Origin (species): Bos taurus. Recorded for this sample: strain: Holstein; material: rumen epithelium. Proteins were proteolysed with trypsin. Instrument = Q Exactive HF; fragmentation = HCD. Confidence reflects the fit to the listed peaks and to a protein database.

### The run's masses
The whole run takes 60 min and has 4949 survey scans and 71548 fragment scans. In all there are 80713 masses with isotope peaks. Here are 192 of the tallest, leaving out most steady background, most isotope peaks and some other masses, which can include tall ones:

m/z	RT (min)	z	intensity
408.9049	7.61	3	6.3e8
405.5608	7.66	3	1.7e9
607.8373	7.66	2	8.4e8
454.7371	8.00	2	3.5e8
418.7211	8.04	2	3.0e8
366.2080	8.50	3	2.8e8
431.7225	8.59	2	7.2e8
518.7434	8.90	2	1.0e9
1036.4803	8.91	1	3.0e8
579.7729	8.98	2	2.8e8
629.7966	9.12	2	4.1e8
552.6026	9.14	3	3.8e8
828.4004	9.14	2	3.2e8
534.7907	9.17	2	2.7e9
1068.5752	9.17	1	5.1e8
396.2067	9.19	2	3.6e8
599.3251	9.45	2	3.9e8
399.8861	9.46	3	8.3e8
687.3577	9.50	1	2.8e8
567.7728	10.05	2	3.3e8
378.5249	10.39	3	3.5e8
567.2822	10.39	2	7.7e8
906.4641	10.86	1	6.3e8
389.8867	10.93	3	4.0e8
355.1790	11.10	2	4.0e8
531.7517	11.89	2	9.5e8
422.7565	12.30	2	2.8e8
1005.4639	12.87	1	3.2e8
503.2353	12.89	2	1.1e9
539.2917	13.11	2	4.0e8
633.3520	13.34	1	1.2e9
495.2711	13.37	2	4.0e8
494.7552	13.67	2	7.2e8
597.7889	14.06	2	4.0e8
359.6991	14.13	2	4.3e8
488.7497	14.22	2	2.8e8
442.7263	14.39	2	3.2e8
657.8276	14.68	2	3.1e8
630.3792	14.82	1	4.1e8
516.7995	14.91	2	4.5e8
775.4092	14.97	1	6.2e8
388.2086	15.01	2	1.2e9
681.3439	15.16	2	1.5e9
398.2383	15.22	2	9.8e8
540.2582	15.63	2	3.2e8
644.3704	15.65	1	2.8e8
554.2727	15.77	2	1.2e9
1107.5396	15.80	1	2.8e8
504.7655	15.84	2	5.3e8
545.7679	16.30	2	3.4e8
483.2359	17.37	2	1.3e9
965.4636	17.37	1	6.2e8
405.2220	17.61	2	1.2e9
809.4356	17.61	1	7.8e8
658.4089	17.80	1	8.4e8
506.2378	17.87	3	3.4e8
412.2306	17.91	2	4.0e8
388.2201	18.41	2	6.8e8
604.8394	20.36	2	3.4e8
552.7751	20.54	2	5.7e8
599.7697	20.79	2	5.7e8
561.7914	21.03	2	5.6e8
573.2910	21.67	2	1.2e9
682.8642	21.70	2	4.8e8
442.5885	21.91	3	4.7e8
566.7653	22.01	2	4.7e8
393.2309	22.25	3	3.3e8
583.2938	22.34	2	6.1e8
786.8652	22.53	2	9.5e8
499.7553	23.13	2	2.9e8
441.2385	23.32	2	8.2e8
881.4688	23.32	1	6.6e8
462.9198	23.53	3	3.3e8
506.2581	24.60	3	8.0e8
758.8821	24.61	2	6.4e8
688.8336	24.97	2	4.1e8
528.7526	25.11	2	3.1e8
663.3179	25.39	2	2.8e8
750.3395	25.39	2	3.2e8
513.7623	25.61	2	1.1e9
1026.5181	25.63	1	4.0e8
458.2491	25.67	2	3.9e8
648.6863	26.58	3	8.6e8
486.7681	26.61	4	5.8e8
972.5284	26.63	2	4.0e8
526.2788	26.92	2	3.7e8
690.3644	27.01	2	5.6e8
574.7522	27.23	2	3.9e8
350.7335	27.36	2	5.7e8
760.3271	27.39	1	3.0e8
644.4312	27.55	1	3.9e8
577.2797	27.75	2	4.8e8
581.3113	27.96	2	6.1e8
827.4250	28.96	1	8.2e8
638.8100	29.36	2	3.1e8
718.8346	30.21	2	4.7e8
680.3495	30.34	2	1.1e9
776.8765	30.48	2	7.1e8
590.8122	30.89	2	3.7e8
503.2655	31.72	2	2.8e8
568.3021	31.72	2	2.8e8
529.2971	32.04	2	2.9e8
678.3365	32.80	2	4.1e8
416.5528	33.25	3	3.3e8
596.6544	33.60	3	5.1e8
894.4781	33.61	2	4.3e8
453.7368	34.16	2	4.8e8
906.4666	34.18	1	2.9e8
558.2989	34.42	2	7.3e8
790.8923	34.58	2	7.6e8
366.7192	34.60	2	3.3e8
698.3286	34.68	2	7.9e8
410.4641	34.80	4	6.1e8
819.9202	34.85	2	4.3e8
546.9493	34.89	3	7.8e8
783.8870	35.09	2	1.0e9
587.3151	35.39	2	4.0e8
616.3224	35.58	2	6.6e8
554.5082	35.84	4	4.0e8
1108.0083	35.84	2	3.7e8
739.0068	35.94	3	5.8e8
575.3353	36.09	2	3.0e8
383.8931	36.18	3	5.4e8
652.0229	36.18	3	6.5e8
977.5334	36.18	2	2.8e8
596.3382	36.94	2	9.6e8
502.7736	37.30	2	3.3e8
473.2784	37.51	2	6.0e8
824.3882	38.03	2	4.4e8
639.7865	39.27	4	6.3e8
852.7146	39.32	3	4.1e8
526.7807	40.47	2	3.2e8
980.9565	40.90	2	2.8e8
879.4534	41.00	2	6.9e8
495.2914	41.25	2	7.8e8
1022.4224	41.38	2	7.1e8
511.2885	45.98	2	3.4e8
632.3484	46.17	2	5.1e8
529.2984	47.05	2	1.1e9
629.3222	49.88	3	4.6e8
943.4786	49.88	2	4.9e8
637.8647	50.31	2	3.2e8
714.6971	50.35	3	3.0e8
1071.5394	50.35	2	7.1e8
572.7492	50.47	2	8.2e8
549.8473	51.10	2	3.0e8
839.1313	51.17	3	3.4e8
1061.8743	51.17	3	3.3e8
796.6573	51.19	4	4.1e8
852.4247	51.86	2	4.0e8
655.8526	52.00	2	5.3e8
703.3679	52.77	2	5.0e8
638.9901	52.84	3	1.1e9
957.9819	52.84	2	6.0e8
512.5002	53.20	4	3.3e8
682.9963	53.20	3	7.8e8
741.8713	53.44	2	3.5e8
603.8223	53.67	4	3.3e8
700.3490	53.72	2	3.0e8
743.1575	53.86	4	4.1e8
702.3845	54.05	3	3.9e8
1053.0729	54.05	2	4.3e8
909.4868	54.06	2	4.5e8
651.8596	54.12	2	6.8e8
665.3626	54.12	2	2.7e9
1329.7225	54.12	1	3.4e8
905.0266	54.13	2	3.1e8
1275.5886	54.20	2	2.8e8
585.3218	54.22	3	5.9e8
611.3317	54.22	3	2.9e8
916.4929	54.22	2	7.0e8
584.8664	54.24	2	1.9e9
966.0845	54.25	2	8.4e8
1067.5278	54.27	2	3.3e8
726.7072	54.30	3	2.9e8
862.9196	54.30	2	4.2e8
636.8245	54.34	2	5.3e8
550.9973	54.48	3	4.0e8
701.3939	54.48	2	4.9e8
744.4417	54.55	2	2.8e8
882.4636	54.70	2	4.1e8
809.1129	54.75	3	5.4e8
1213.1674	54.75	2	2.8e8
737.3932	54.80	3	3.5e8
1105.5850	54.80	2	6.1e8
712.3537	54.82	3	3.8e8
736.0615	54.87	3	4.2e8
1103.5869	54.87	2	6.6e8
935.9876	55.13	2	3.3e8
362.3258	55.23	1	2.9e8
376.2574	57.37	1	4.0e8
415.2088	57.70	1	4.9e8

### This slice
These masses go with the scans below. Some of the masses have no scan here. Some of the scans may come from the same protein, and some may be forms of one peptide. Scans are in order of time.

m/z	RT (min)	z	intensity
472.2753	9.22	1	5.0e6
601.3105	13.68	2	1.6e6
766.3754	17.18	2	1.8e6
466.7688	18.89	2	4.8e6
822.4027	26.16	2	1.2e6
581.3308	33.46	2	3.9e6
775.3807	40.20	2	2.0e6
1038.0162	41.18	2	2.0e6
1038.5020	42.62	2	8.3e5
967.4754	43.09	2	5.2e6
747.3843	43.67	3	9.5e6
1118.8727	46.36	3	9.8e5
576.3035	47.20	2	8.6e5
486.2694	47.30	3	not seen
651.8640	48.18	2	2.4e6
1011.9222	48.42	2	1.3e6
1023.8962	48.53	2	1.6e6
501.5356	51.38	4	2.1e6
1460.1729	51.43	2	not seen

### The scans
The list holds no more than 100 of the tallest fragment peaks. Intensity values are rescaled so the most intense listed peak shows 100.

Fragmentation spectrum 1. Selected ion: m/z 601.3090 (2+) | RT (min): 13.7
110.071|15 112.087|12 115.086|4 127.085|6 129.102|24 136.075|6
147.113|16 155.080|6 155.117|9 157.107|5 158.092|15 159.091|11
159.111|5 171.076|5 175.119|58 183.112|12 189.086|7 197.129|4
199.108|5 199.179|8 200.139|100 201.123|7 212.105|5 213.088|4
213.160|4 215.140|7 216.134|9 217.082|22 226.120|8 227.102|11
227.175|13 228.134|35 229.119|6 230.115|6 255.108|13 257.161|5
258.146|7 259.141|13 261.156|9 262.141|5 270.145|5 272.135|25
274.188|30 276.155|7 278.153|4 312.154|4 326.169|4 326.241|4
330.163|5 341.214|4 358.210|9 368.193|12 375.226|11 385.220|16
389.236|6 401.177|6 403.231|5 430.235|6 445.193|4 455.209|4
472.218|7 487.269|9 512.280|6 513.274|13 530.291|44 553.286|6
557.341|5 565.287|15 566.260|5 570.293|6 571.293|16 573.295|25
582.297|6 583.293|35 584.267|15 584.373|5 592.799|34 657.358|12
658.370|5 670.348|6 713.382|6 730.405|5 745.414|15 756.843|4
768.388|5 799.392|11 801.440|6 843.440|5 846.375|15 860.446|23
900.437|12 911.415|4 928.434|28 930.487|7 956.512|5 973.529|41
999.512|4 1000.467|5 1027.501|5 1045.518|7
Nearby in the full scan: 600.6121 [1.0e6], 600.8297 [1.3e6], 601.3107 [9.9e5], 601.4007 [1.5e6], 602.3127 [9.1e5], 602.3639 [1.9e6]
Marked peaks:
175.119,y1 +R
274.188,y2 +V
403.231,y3 +E
730.405,y6 +VVE
801.440,y7 +A
930.487,y8 +E
1045.518,y9 +D
272.135,b2 +RD
401.177,b3 +E
472.218,b4 +A
571.293,b5 +V
670.348,b6 +V
799.392,b7 +E
928.434,b8 +E
1027.501,b9 +V
157.107,y1-H2O
158.092,y1-NH3
257.161,y2-NH3
385.220,y3-H2O
713.382,y6-NH3
255.108,b2-NH3
911.415,b8-NH3
900.437,a8
999.512,a9
592.799,precursor-NH3++
112.087,Imm-R-NH3
Peptide call: RDEAVVEEVR
Confidence: almost certain, 99%
From: Filamin-binding LIM protein 1 (FBLIM1, Q1JQB5)

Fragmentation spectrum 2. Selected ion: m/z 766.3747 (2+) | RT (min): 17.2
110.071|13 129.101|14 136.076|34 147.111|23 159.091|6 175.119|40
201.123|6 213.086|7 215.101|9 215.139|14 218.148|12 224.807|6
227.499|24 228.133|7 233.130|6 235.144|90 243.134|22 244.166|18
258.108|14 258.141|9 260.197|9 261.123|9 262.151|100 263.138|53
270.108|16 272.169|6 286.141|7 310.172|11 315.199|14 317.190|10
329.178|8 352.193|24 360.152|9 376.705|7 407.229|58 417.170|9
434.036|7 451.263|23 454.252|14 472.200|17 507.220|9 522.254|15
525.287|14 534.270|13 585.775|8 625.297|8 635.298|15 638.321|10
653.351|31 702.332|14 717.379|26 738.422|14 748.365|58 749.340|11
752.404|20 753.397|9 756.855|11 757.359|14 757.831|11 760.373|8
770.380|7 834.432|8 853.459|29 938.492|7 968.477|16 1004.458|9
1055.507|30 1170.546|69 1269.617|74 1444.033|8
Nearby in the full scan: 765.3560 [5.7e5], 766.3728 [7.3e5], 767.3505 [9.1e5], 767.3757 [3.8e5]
Marked peaks:
175.119,y1 +R
317.190,y3 +AA
454.252,y4 +H
525.287,y5 +A
653.351,y6 +Q
752.404,y7 +V
376.705,y7++
853.459,y8 +T
968.477,y9 +D
1055.507,y10 +S
1170.546,y11 +D
585.775,y11++
1269.617,y12 +V
263.138,b2 +YV
635.298,b12-NH3++
235.144,a2
757.359,precursor-H2O++
201.123,internal TV
215.101,internal VD
228.133,internal VQ
329.178,internal TVQ
110.071,Imm-H
136.076,Imm-Y
Peptide call: YVVDSDTVQAHAAR
Confidence: almost certain, 99%
From: Synaptopodin-2 (SYNPO2, A0AAA9SG98)

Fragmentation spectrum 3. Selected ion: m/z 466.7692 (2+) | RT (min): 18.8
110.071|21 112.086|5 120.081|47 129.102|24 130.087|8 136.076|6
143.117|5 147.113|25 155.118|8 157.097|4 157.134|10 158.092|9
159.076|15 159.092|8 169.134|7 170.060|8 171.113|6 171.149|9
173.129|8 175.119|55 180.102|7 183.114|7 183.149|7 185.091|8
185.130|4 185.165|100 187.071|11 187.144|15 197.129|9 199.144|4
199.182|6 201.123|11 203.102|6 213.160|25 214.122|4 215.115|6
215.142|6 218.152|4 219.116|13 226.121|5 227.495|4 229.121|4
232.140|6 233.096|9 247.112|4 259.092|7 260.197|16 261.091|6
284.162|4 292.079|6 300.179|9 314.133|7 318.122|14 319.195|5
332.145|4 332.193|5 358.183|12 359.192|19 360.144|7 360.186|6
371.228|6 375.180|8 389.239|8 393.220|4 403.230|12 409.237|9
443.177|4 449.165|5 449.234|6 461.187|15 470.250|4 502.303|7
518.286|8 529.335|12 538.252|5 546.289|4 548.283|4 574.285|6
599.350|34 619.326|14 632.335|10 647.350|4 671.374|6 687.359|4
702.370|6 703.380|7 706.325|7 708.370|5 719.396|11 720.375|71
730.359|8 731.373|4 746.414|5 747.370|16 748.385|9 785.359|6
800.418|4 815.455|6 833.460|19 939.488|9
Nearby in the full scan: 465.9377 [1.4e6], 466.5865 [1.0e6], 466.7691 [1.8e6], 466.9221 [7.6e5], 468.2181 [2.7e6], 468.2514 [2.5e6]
Marked peaks:
147.113,y1 +K
260.197,y2 +L
389.239,y3 +E
518.286,y4 +E
619.326,y5 +T
720.375,y6 +T
833.460,y7 +L
213.160,b2 +VL
129.102,y1-H2O
130.087,y1-NH3
371.228,y3-H2O
702.370,y6-H2O
815.455,y7-H2O
185.165,a2
314.133,internal TTE-H2O
332.145,internal TTE
461.187,internal TTEE
Peptide call: VLTTEELK
Confidence: almost certain, 99%
From: Arginine--tRNA ligase, cytoplasmic (RARS1, A7YW98)

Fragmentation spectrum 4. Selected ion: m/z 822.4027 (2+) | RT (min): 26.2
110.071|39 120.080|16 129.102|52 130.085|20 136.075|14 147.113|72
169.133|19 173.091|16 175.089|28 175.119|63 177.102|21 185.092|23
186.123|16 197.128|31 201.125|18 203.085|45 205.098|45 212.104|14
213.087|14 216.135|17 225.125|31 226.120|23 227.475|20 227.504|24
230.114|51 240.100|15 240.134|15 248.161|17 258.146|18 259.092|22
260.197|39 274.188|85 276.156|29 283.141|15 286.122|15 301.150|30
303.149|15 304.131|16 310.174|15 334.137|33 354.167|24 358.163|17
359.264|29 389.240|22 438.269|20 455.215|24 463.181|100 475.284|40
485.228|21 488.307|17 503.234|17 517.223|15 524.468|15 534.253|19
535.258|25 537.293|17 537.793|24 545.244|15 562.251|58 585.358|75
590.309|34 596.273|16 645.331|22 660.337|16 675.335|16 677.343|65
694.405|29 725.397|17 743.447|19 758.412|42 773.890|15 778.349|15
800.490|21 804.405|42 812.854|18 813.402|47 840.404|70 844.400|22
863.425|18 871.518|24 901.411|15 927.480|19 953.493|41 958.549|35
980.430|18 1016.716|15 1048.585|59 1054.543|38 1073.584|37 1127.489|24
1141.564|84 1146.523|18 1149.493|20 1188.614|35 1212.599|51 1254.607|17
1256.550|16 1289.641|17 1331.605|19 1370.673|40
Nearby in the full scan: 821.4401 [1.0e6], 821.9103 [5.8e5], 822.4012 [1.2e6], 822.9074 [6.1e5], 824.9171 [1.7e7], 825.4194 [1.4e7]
Marked peaks:
147.113,y1 +K
248.161,y2 +T
475.284,y4 +NI
590.309,y5 +N[Deamidated]
677.343,y6 +S
840.404,y7 +Y
953.493,y8 +L
1054.543,y9 +T
1141.564,y10 +S
1212.599,y11 +A
203.085,b2 +MA
304.131,b3 +T
503.234,b5 +QA
804.405,b8 +STL
129.102,y1-H2O
130.085,y1-NH3
286.122,b3-H2O
175.089,a2
813.402,precursor-H2O++
283.141,internal ATQ-H2O
301.150,internal ATQ
136.075,Imm-Y
Peptide call: MATQASTLYSN[Deamidated]NITK
Confidence: highly likely, 95%
From: NAD(P) transhydrogenase, mitochondrial (NNT, P11024)

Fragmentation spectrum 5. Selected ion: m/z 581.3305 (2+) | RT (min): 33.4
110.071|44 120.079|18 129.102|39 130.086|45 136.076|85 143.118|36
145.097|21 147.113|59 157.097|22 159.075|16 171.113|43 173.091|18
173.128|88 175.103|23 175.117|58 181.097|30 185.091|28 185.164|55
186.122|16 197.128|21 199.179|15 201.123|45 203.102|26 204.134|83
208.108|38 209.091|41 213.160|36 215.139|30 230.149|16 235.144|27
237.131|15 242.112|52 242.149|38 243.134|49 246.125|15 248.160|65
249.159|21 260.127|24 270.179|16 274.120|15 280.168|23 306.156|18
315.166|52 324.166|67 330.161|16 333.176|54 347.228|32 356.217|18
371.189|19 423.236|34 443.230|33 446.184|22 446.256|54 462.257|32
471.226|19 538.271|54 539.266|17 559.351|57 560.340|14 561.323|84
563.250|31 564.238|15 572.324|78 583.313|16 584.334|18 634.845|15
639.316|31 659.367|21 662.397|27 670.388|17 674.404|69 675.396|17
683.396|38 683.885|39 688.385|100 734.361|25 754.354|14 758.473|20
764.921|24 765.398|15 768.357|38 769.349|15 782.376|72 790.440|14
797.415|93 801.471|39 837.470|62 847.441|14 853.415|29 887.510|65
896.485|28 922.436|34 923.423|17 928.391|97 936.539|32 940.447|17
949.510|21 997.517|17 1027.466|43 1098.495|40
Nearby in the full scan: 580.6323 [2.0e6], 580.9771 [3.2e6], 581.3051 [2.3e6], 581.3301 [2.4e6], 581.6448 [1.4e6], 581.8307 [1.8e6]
Marked peaks:
147.113,y1 +K
248.160,y2 +T
347.228,y3 +V
462.257,y4 +D
561.323,y5 +V
674.404,y6 +I
837.470,y7 +Y
936.539,y8 +V
129.102,y1-H2O
130.086,y1-NH3
230.149,y2-H2O
208.108,b2-H2O
209.091,b2-NH3
471.226,b4-NH3
797.415,b7-H2O
896.485,b8-H2O
572.324,precursor-H2O++
136.076,Imm-Y
Peptide call: QPVYIVDVTK
Confidence: almost certain, 99%
From: NADH dehydrogenase [ubiquinone] 1 alpha subcomplex subunit 9, mitochondrial (NDUFA9, P34943)

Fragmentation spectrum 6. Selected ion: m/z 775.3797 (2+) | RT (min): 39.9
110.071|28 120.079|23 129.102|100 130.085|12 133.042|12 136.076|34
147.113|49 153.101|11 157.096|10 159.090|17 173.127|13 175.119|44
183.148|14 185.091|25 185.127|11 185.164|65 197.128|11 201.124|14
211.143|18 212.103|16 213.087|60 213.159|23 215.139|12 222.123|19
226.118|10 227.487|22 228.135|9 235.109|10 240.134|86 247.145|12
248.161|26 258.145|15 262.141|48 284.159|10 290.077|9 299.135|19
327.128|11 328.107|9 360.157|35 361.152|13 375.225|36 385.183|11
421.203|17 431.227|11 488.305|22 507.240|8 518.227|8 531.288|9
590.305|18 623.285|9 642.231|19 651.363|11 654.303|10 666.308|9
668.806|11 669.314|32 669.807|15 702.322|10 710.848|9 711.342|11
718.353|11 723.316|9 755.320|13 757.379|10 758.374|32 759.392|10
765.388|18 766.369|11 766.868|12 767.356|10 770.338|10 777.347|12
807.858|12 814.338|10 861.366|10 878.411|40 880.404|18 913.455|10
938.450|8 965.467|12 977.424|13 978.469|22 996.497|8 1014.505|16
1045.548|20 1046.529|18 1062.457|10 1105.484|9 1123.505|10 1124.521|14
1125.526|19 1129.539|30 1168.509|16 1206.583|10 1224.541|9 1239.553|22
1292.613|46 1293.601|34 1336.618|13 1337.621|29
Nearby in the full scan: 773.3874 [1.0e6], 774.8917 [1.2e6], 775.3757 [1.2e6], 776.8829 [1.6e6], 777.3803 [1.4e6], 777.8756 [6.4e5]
Marked peaks:
147.113,y1 +K
262.141,y2 +D
375.225,y3 +L
488.305,y4 +I
651.363,y5 +Y
913.455,y7 +DF
1014.505,y8 +T
1129.539,y9 +D
1292.613,y10 +Y
710.848,y11++ +K
258.145,b2 +EK
421.203,b3 +Y
1062.457,b8
702.322,b11++ +ILD
129.102,y1-H2O
130.085,y1-NH3
996.497,y8-H2O
240.134,b2-H2O
518.227,b4-H2O
766.369,precursor-H2O++
766.868,precursor-NH3++
120.079,Imm-F
136.076,Imm-Y
Peptide call: EKYDTDFYILDK
Confidence: almost certain, 99%
From: Aspartate--tRNA ligase, cytoplasmic (DARS1, Q3SYZ4)

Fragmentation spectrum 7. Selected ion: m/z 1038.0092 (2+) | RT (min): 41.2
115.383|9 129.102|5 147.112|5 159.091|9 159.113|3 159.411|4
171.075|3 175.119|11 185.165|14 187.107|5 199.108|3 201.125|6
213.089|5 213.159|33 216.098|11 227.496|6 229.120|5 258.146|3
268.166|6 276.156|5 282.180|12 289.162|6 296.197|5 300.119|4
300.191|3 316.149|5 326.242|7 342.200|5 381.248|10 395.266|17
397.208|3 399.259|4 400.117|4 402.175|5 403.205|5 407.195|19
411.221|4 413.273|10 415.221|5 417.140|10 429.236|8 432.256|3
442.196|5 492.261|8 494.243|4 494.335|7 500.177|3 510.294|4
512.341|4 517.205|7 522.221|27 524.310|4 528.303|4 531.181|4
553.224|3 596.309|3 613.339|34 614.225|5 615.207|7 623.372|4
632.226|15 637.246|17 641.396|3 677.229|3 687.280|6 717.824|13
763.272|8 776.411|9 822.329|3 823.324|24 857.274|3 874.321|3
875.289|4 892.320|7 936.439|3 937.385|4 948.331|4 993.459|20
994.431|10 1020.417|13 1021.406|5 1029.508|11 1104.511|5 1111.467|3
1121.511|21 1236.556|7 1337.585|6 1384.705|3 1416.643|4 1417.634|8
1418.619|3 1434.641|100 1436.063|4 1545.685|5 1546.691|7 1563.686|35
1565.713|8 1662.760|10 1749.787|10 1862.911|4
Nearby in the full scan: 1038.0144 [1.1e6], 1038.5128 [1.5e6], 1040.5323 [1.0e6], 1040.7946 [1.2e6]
Marked peaks:
175.119,y1 +R
289.162,y2 +N
403.205,y3 +N
613.339,y5 +PL
776.411,y6 +Y
936.439,y7 +C[Carbamidomethyl]
993.459,y8 +G
1121.511,y9 +Q
1236.556,y10 +D
1337.585,y11 +T
1434.641,y12 +P
717.824,y12++
1563.686,y13 +E
1662.760,y14 +V
1749.787,y15 +S
213.159,b2 +VL
326.242,b3 +L
413.273,b4 +S
512.341,b5 +V
641.396,b6 +E
596.309,y5-NH3
1104.511,y9-NH3
1416.643,y12-H2O
1417.634,y12-NH3
1545.685,y13-H2O
395.266,b4-H2O
494.335,b5-H2O
623.372,b6-H2O
185.165,a2
1029.508,precursor-NH3++
159.113,internal SV-CO
187.107,internal SV
199.108,internal PT
201.125,internal LS
229.120,internal VE
282.180,internal LSV-H2O
300.191,internal LSV
316.149,internal SVE
429.236,internal LSVE
442.196,internal PTDQ
1546.691,y13-H2O M+1
Peptide call: VLLSVEPTDQGC[Carbamidomethyl]YPLNNR
Confidence: almost certain, 99%
From: Filamin-binding LIM protein 1 (FBLIM1, Q1JQB5)

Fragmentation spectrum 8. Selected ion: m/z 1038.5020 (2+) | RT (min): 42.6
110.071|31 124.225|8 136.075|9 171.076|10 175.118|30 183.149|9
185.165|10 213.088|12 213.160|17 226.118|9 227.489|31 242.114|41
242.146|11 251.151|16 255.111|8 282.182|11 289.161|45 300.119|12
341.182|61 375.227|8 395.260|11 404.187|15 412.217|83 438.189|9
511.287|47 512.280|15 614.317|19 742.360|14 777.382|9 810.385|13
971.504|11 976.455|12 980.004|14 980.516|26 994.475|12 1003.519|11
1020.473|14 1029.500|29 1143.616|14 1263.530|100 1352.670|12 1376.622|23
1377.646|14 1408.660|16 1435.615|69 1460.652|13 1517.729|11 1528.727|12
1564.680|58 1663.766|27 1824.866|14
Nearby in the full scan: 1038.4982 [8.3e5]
Compared with scan 7, this peptide measures about 0.99 Da heavier. Recurring here: that scan's b2, y1 and y2. Shifted by that mass: that scan's y3 to 404.187, y5 to 614.317, y6 to 777.382, y12 to 1435.615, y13 to 1564.680.
Marked peaks:
175.118,y1 +R
289.161,y2 +N
404.187,y3 +N[Deamidated]
614.317,y5 +PL
777.382,y6 +Y
1435.615,y12
1564.680,y13 +E
1663.766,y14 +V
213.160,b2 +VL
395.260,b4-H2O
185.165,a2
1029.500,precursor-H2O++
136.075,Imm-Y
Peptide call: VLLSVEPTDQGC[Carbamidomethyl]YPLN[Deamidated]NR
Confidence: highly likely, 95%
From: Filamin-binding LIM protein 1 (FBLIM1, Q1JQB5)

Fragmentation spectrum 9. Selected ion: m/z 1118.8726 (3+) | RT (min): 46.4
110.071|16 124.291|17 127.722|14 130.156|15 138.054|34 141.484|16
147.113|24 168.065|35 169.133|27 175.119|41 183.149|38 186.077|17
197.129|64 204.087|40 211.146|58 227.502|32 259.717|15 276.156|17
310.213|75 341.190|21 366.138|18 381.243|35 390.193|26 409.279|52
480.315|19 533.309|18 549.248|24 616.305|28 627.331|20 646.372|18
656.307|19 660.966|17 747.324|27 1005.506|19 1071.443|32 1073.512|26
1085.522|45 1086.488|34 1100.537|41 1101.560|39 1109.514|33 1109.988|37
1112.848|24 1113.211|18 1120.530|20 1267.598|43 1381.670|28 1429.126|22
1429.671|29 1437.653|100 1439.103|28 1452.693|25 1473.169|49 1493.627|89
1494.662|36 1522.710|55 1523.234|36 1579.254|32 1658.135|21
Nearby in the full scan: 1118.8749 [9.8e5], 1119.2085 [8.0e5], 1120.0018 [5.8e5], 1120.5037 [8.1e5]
Marked peaks:
147.113,y1 +K
276.156,y2 +E
549.248,y5 +SGE
1071.443,y9
1493.627,y13
747.324,y13++
1437.653,y25++
1473.169,y26++ +A
1522.710,y27++ +V
1579.254,y28++ +L
1085.522,y29+++ +P
197.129,b2 +VP
310.213,b3 +L
409.279,b4 +V
480.315,b5 +A
1429.126,y25-NH3++
169.133,a2
1112.848,precursor-NH3+++
110.071,Imm-H
Peptide call: VPLVAPEDLRDDIIENAPTSHTEEYSGEEK with an M+1 precursor
Confidence: highly likely, 90%
From: Protein arginine N-methyltransferase 5 (PRMT5, A7YW45)

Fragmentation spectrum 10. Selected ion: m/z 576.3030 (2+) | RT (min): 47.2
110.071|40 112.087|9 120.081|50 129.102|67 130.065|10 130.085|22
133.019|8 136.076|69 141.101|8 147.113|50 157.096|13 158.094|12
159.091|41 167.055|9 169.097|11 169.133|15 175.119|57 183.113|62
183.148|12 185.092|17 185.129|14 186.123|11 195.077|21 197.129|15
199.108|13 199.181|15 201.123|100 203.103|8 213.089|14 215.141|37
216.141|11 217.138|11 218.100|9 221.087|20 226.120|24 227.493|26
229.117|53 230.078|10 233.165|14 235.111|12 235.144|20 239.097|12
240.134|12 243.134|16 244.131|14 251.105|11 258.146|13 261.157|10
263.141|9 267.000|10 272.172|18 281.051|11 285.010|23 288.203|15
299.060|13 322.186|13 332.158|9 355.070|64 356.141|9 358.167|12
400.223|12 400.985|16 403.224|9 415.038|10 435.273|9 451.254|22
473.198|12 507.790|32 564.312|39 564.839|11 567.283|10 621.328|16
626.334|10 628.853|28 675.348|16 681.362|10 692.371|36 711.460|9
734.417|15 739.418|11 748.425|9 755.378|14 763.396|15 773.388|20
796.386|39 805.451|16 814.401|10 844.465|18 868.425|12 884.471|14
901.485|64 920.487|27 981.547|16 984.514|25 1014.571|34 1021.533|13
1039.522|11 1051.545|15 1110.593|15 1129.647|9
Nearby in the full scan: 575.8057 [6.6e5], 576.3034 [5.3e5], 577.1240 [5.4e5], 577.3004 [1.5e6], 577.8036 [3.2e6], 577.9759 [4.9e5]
Marked peaks: no ion series assigned
Peptide call: no peptide assigned

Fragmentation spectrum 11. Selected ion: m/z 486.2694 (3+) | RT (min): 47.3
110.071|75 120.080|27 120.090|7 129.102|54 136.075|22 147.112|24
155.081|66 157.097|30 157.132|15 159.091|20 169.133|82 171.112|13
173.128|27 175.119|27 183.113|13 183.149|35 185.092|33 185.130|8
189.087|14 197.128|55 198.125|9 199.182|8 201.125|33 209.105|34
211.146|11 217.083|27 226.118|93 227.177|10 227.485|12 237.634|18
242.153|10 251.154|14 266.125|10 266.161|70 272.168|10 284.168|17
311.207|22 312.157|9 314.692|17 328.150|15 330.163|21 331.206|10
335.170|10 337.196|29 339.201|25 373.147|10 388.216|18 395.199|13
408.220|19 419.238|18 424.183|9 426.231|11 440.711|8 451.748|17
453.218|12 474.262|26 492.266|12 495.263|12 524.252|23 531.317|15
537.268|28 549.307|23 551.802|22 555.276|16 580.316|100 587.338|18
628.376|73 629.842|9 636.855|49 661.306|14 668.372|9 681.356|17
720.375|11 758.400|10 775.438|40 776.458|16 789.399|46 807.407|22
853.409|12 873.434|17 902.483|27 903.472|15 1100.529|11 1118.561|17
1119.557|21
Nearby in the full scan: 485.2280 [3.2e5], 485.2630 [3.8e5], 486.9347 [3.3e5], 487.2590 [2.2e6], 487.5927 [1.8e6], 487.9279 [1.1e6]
Marked peaks:
175.119,y1 +R
272.168,y2 +P
388.216,y6++
495.263,y8++ +VD
551.802,y9++ +L
580.316,y10++ +G
636.855,y11++ +L
185.092,b2 +SP
758.400,y6-NH3
873.434,y7-NH3
157.097,a2
120.080,Imm-F
Peptide call: SPLGLVDEAFRPR
Confidence: almost certain, 99%
From: Synaptopodin-2 (SYNPO2, A0AAA9SG98)

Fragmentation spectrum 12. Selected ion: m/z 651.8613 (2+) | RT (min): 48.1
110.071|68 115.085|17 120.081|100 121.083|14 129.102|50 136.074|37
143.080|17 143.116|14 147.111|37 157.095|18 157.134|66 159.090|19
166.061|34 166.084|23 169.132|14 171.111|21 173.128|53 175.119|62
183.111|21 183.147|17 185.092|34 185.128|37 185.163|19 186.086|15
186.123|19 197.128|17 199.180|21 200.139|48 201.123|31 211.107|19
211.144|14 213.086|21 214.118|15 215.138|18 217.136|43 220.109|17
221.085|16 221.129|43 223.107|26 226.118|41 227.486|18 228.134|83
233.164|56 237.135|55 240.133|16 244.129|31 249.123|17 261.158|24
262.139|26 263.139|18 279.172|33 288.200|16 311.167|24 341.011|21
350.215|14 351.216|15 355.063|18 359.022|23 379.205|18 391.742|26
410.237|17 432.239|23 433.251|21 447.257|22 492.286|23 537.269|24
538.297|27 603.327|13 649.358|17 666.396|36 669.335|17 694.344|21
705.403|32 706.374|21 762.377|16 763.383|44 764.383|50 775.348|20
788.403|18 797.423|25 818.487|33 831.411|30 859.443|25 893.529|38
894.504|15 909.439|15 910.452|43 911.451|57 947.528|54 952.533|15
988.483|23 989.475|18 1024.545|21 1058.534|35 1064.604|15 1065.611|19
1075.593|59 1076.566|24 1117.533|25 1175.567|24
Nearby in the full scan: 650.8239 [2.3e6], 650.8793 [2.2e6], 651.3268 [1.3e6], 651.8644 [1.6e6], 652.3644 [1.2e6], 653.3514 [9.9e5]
Marked peaks:
175.119,y1 +R
705.403,y6
818.487,y7 +I
947.528,y8 +E
1075.593,y9 +Q
538.297,y9++
228.134,b2 +NL
211.107,b2-NH3
694.344,b6-H2O
200.139,a2
120.081,Imm-F
121.083,Imm-F M+1
Peptide call: NLQEINVFIGR
Confidence: almost certain, 99%
From: Cytochrome P450 family 2 subfamily B member 6 (CYP2B6, A0A3Q1MU42)

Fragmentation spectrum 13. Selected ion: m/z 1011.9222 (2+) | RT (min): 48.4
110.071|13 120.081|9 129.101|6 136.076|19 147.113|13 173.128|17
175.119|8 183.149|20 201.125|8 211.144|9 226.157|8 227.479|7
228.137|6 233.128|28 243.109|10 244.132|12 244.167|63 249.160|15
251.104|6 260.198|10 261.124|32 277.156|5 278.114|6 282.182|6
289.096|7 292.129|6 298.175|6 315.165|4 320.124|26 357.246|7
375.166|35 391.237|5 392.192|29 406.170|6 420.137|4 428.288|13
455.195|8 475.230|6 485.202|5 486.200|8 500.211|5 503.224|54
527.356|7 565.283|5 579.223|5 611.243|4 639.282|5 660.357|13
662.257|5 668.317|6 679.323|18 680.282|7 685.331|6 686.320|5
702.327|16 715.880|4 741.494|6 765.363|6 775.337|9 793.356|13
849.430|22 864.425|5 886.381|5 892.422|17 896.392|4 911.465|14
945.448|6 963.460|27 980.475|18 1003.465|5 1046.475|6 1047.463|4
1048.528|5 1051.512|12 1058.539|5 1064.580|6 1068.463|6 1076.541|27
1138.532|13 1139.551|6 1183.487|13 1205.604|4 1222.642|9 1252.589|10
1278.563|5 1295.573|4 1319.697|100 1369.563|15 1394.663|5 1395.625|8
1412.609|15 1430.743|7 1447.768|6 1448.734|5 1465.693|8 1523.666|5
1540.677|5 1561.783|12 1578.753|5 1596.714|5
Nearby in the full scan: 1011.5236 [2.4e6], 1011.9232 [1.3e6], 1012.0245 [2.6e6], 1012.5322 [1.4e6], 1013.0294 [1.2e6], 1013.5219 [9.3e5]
Marked peaks:
147.113,y1 +K
260.198,y2 +L
391.237,y3 +M
679.323,y5 +C[Carbamidomethyl]Q
849.430,y7 +GI
980.475,y8 +M
1051.512,y9 +A
1138.532,y10 +S
1252.589,y11 +N
1412.609,y12 +C[Carbamidomethyl]
1540.677,y13 +Q
320.124,b3 +FGD
611.243,b5 +YQ
129.101,y1-H2O
963.460,y8-NH3
1523.666,y13-NH3
292.129,a3
420.137,internal C[Carbamidomethyl]QM
120.081,Imm-F
136.076,Imm-Y
Peptide call: FGDYQC[Carbamidomethyl]NSAMGIC[Carbamidomethyl]QMLK
Confidence: highly likely, 90%
From: Arginine--tRNA ligase, cytoplasmic (RARS1, A7YW98)

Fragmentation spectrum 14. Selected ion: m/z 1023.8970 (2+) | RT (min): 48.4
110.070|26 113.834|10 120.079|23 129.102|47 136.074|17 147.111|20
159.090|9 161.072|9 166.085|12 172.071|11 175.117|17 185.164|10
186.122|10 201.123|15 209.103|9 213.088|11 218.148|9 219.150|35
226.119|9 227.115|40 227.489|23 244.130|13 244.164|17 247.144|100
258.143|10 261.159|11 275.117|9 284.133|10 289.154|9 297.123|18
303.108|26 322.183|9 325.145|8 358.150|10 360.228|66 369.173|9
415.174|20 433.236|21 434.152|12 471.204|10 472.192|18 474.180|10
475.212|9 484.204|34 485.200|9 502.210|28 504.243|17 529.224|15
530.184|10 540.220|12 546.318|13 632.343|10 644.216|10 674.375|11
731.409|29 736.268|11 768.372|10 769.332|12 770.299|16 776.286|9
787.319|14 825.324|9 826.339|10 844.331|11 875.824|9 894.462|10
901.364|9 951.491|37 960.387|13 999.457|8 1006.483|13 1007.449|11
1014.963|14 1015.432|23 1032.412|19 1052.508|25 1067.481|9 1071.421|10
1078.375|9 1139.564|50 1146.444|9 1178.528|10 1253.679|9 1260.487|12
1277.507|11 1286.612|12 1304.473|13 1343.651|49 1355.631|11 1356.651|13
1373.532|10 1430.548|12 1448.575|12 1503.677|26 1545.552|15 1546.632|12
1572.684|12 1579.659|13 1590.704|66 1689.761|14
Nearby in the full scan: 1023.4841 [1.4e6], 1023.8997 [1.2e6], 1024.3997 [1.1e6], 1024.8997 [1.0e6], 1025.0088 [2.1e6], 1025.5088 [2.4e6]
Marked peaks:
166.085,y1 +F
297.123,y2 +M
770.299,y9
1260.487,y15
1545.552,y18 +PGM
502.210,b4
787.319,b7 +PGM
844.331,b8 +G
901.364,b9 +G
1032.412,b10 +M
1146.444,b12 +GG
1277.507,b13 +M
1448.575,b16 +GGG
875.824,b20++
369.173,b3-H2O
484.204,b4-H2O
769.332,b7-H2O
826.339,b8-H2O
1071.421,b11-H2O
1373.532,b15-H2O
1430.548,b16-H2O
120.079,Imm-F
Peptide call: EEKDPGMGGMGGMGGGMGGGMF
Confidence: highly likely, 90%
From: 60 kDa heat shock protein, mitochondrial (HSPD1, P31081)

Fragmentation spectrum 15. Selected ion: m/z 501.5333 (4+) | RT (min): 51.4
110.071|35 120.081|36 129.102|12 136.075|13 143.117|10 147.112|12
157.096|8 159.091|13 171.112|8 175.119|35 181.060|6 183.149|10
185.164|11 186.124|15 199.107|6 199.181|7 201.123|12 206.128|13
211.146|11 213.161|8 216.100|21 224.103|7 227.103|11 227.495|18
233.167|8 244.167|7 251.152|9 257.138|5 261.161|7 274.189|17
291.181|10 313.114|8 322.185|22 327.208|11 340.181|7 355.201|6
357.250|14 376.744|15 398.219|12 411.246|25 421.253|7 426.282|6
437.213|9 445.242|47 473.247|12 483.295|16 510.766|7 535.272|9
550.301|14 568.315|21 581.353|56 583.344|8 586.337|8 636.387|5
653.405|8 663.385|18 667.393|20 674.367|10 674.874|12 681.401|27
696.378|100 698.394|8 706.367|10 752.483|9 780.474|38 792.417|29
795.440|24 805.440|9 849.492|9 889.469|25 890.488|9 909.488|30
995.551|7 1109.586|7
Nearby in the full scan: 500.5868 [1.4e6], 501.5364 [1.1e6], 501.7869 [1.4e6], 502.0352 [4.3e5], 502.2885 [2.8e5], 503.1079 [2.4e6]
Marked peaks:
175.119,y1 +R
274.189,y2 +V
411.246,y3 +H
206.128,y3++
581.353,y5 +GL
291.181,y5++
696.378,y6 +D
795.440,y7 +V
909.488,y8 +N
157.096,b2 +VG
667.393,b6
780.474,b7 +L
340.181,y6-NH3++
510.766,y9-NH3++
129.102,a2
752.483,a7
143.117,internal GL-CO
171.112,internal GL
185.164,internal LV-CO
213.161,internal LV
216.100,internal SQ
251.152,internal LH
261.161,internal FL
398.219,internal LHF
421.253,internal GLLH
110.071,Imm-H
120.081,Imm-F
Peptide call: VGLLHFLVSQNVDGLHVR
Confidence: almost certain, 99%
From: NAD-dependent protein deacylase sirtuin-6 (SIRT6, A0AAA9SJA1)

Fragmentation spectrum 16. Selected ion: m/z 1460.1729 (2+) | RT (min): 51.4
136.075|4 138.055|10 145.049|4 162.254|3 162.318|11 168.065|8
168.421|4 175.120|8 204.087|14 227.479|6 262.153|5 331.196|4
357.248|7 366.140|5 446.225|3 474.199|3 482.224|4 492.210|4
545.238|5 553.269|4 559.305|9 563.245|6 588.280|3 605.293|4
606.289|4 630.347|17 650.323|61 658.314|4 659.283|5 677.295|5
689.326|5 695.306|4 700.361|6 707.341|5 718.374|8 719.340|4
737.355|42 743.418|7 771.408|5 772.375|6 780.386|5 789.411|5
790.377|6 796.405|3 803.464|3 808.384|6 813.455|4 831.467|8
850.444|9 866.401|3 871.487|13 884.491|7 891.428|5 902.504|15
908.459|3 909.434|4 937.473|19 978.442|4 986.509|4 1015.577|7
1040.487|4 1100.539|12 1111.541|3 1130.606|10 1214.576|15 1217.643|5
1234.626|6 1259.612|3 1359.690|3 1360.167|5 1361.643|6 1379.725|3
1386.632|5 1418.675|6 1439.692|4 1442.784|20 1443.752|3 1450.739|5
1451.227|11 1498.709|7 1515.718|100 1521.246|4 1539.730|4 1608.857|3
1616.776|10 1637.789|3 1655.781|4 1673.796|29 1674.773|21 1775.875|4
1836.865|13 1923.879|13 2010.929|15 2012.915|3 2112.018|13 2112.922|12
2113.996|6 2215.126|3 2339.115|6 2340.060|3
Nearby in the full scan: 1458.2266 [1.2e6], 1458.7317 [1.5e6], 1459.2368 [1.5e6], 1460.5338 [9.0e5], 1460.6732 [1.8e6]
Marked peaks:
175.120,y1 +R
262.153,y2 +S
553.269,y5 +GSF
650.323,y6 +P
737.355,y7 +S
850.444,y8 +L
937.473,y9 +S
1100.539,y10 +Y
1214.576,y11 +N
1361.643,y12 +F
1418.675,y13 +G
1515.718,y14 +P
1616.776,y15 +T
1673.796,y16 +G
1836.865,y17 +Y
1923.879,y18 +S
2010.929,y19 +S
2339.115,y23
695.306,b8
808.384,b9 +L
909.434,b10 +T
719.340,y7-H2O
1498.709,y14-NH3
1655.781,y16-H2O
492.210,b5-H2O
563.245,b6-H2O
677.295,b8-H2O
790.377,b9-H2O
891.428,b10-H2O
978.442,b11-H2O
1386.632,b15-H2O
780.386,a9
136.075,Imm-Y
Peptide call: TTSGYAGGLTSSYGTPGFNYSLSPGSFSR
Confidence: almost certain, 99%
From: Keratin, type II cytoskeletal 8 (KRT8, P05786) (or a close relative)

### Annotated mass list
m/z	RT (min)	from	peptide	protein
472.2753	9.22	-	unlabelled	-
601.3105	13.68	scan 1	RDEAVVEEVR	FBLIM1
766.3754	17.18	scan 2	YVVDSDTVQAHAAR	SYNPO2
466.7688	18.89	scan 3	VLTTEELK	RARS1
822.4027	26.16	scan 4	MATQASTLYSN[Deamidated]NITK	NNT
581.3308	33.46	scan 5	QPVYIVDVTK	NDUFA9
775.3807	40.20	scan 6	EKYDTDFYILDK	DARS1
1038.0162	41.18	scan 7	VLLSVEPTDQGC[Carbamidomethyl]YPLNNR	FBLIM1
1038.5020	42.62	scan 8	VLLSVEPTDQGC[Carbamidomethyl]YPLN[Deamidated]NR	FBLIM1
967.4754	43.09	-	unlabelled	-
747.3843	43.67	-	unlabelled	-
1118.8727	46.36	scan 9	VPLVAPEDLRDDIIENAPTSHTEEYSGEEK with an M+1 precursor	PRMT5
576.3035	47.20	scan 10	unlabelled	-
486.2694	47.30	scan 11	SPLGLVDEAFRPR	SYNPO2
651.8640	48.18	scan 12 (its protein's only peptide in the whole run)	NLQEINVFIGR	CYP2B6 (rests on one peptide)
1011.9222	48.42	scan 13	FGDYQC[Carbamidomethyl]NSAMGIC[Carbamidomethyl]QMLK	RARS1
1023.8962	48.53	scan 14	EEKDPGMGGMGGMGGGMGGGMF	HSPD1
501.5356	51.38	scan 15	VGLLHFLVSQNVDGLHVR	SIRT6
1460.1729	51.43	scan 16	TTSGYAGGLTSSYGTPGFNYSLSPGSFSR	KRT8 (or a close relative)

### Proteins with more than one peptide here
- Scans 1, 7 and 8: 2 peptides of Filamin-binding LIM protein 1 (FBLIM1, Q1JQB5). These scans cover residues 22-31 and 345-362 of its 378 residues.
- Scans 2 and 11: 2 peptides of Synaptopodin-2 (SYNPO2, A0AAA9SG98). These scans cover residues 883-896 and 1136-1148 of its 1260 residues.
- Scans 3 and 13: 2 peptides of Arginine--tRNA ligase, cytoplasmic (RARS1, A7YW98). These scans cover residues 110-126 and 485-492 of its 660 residues.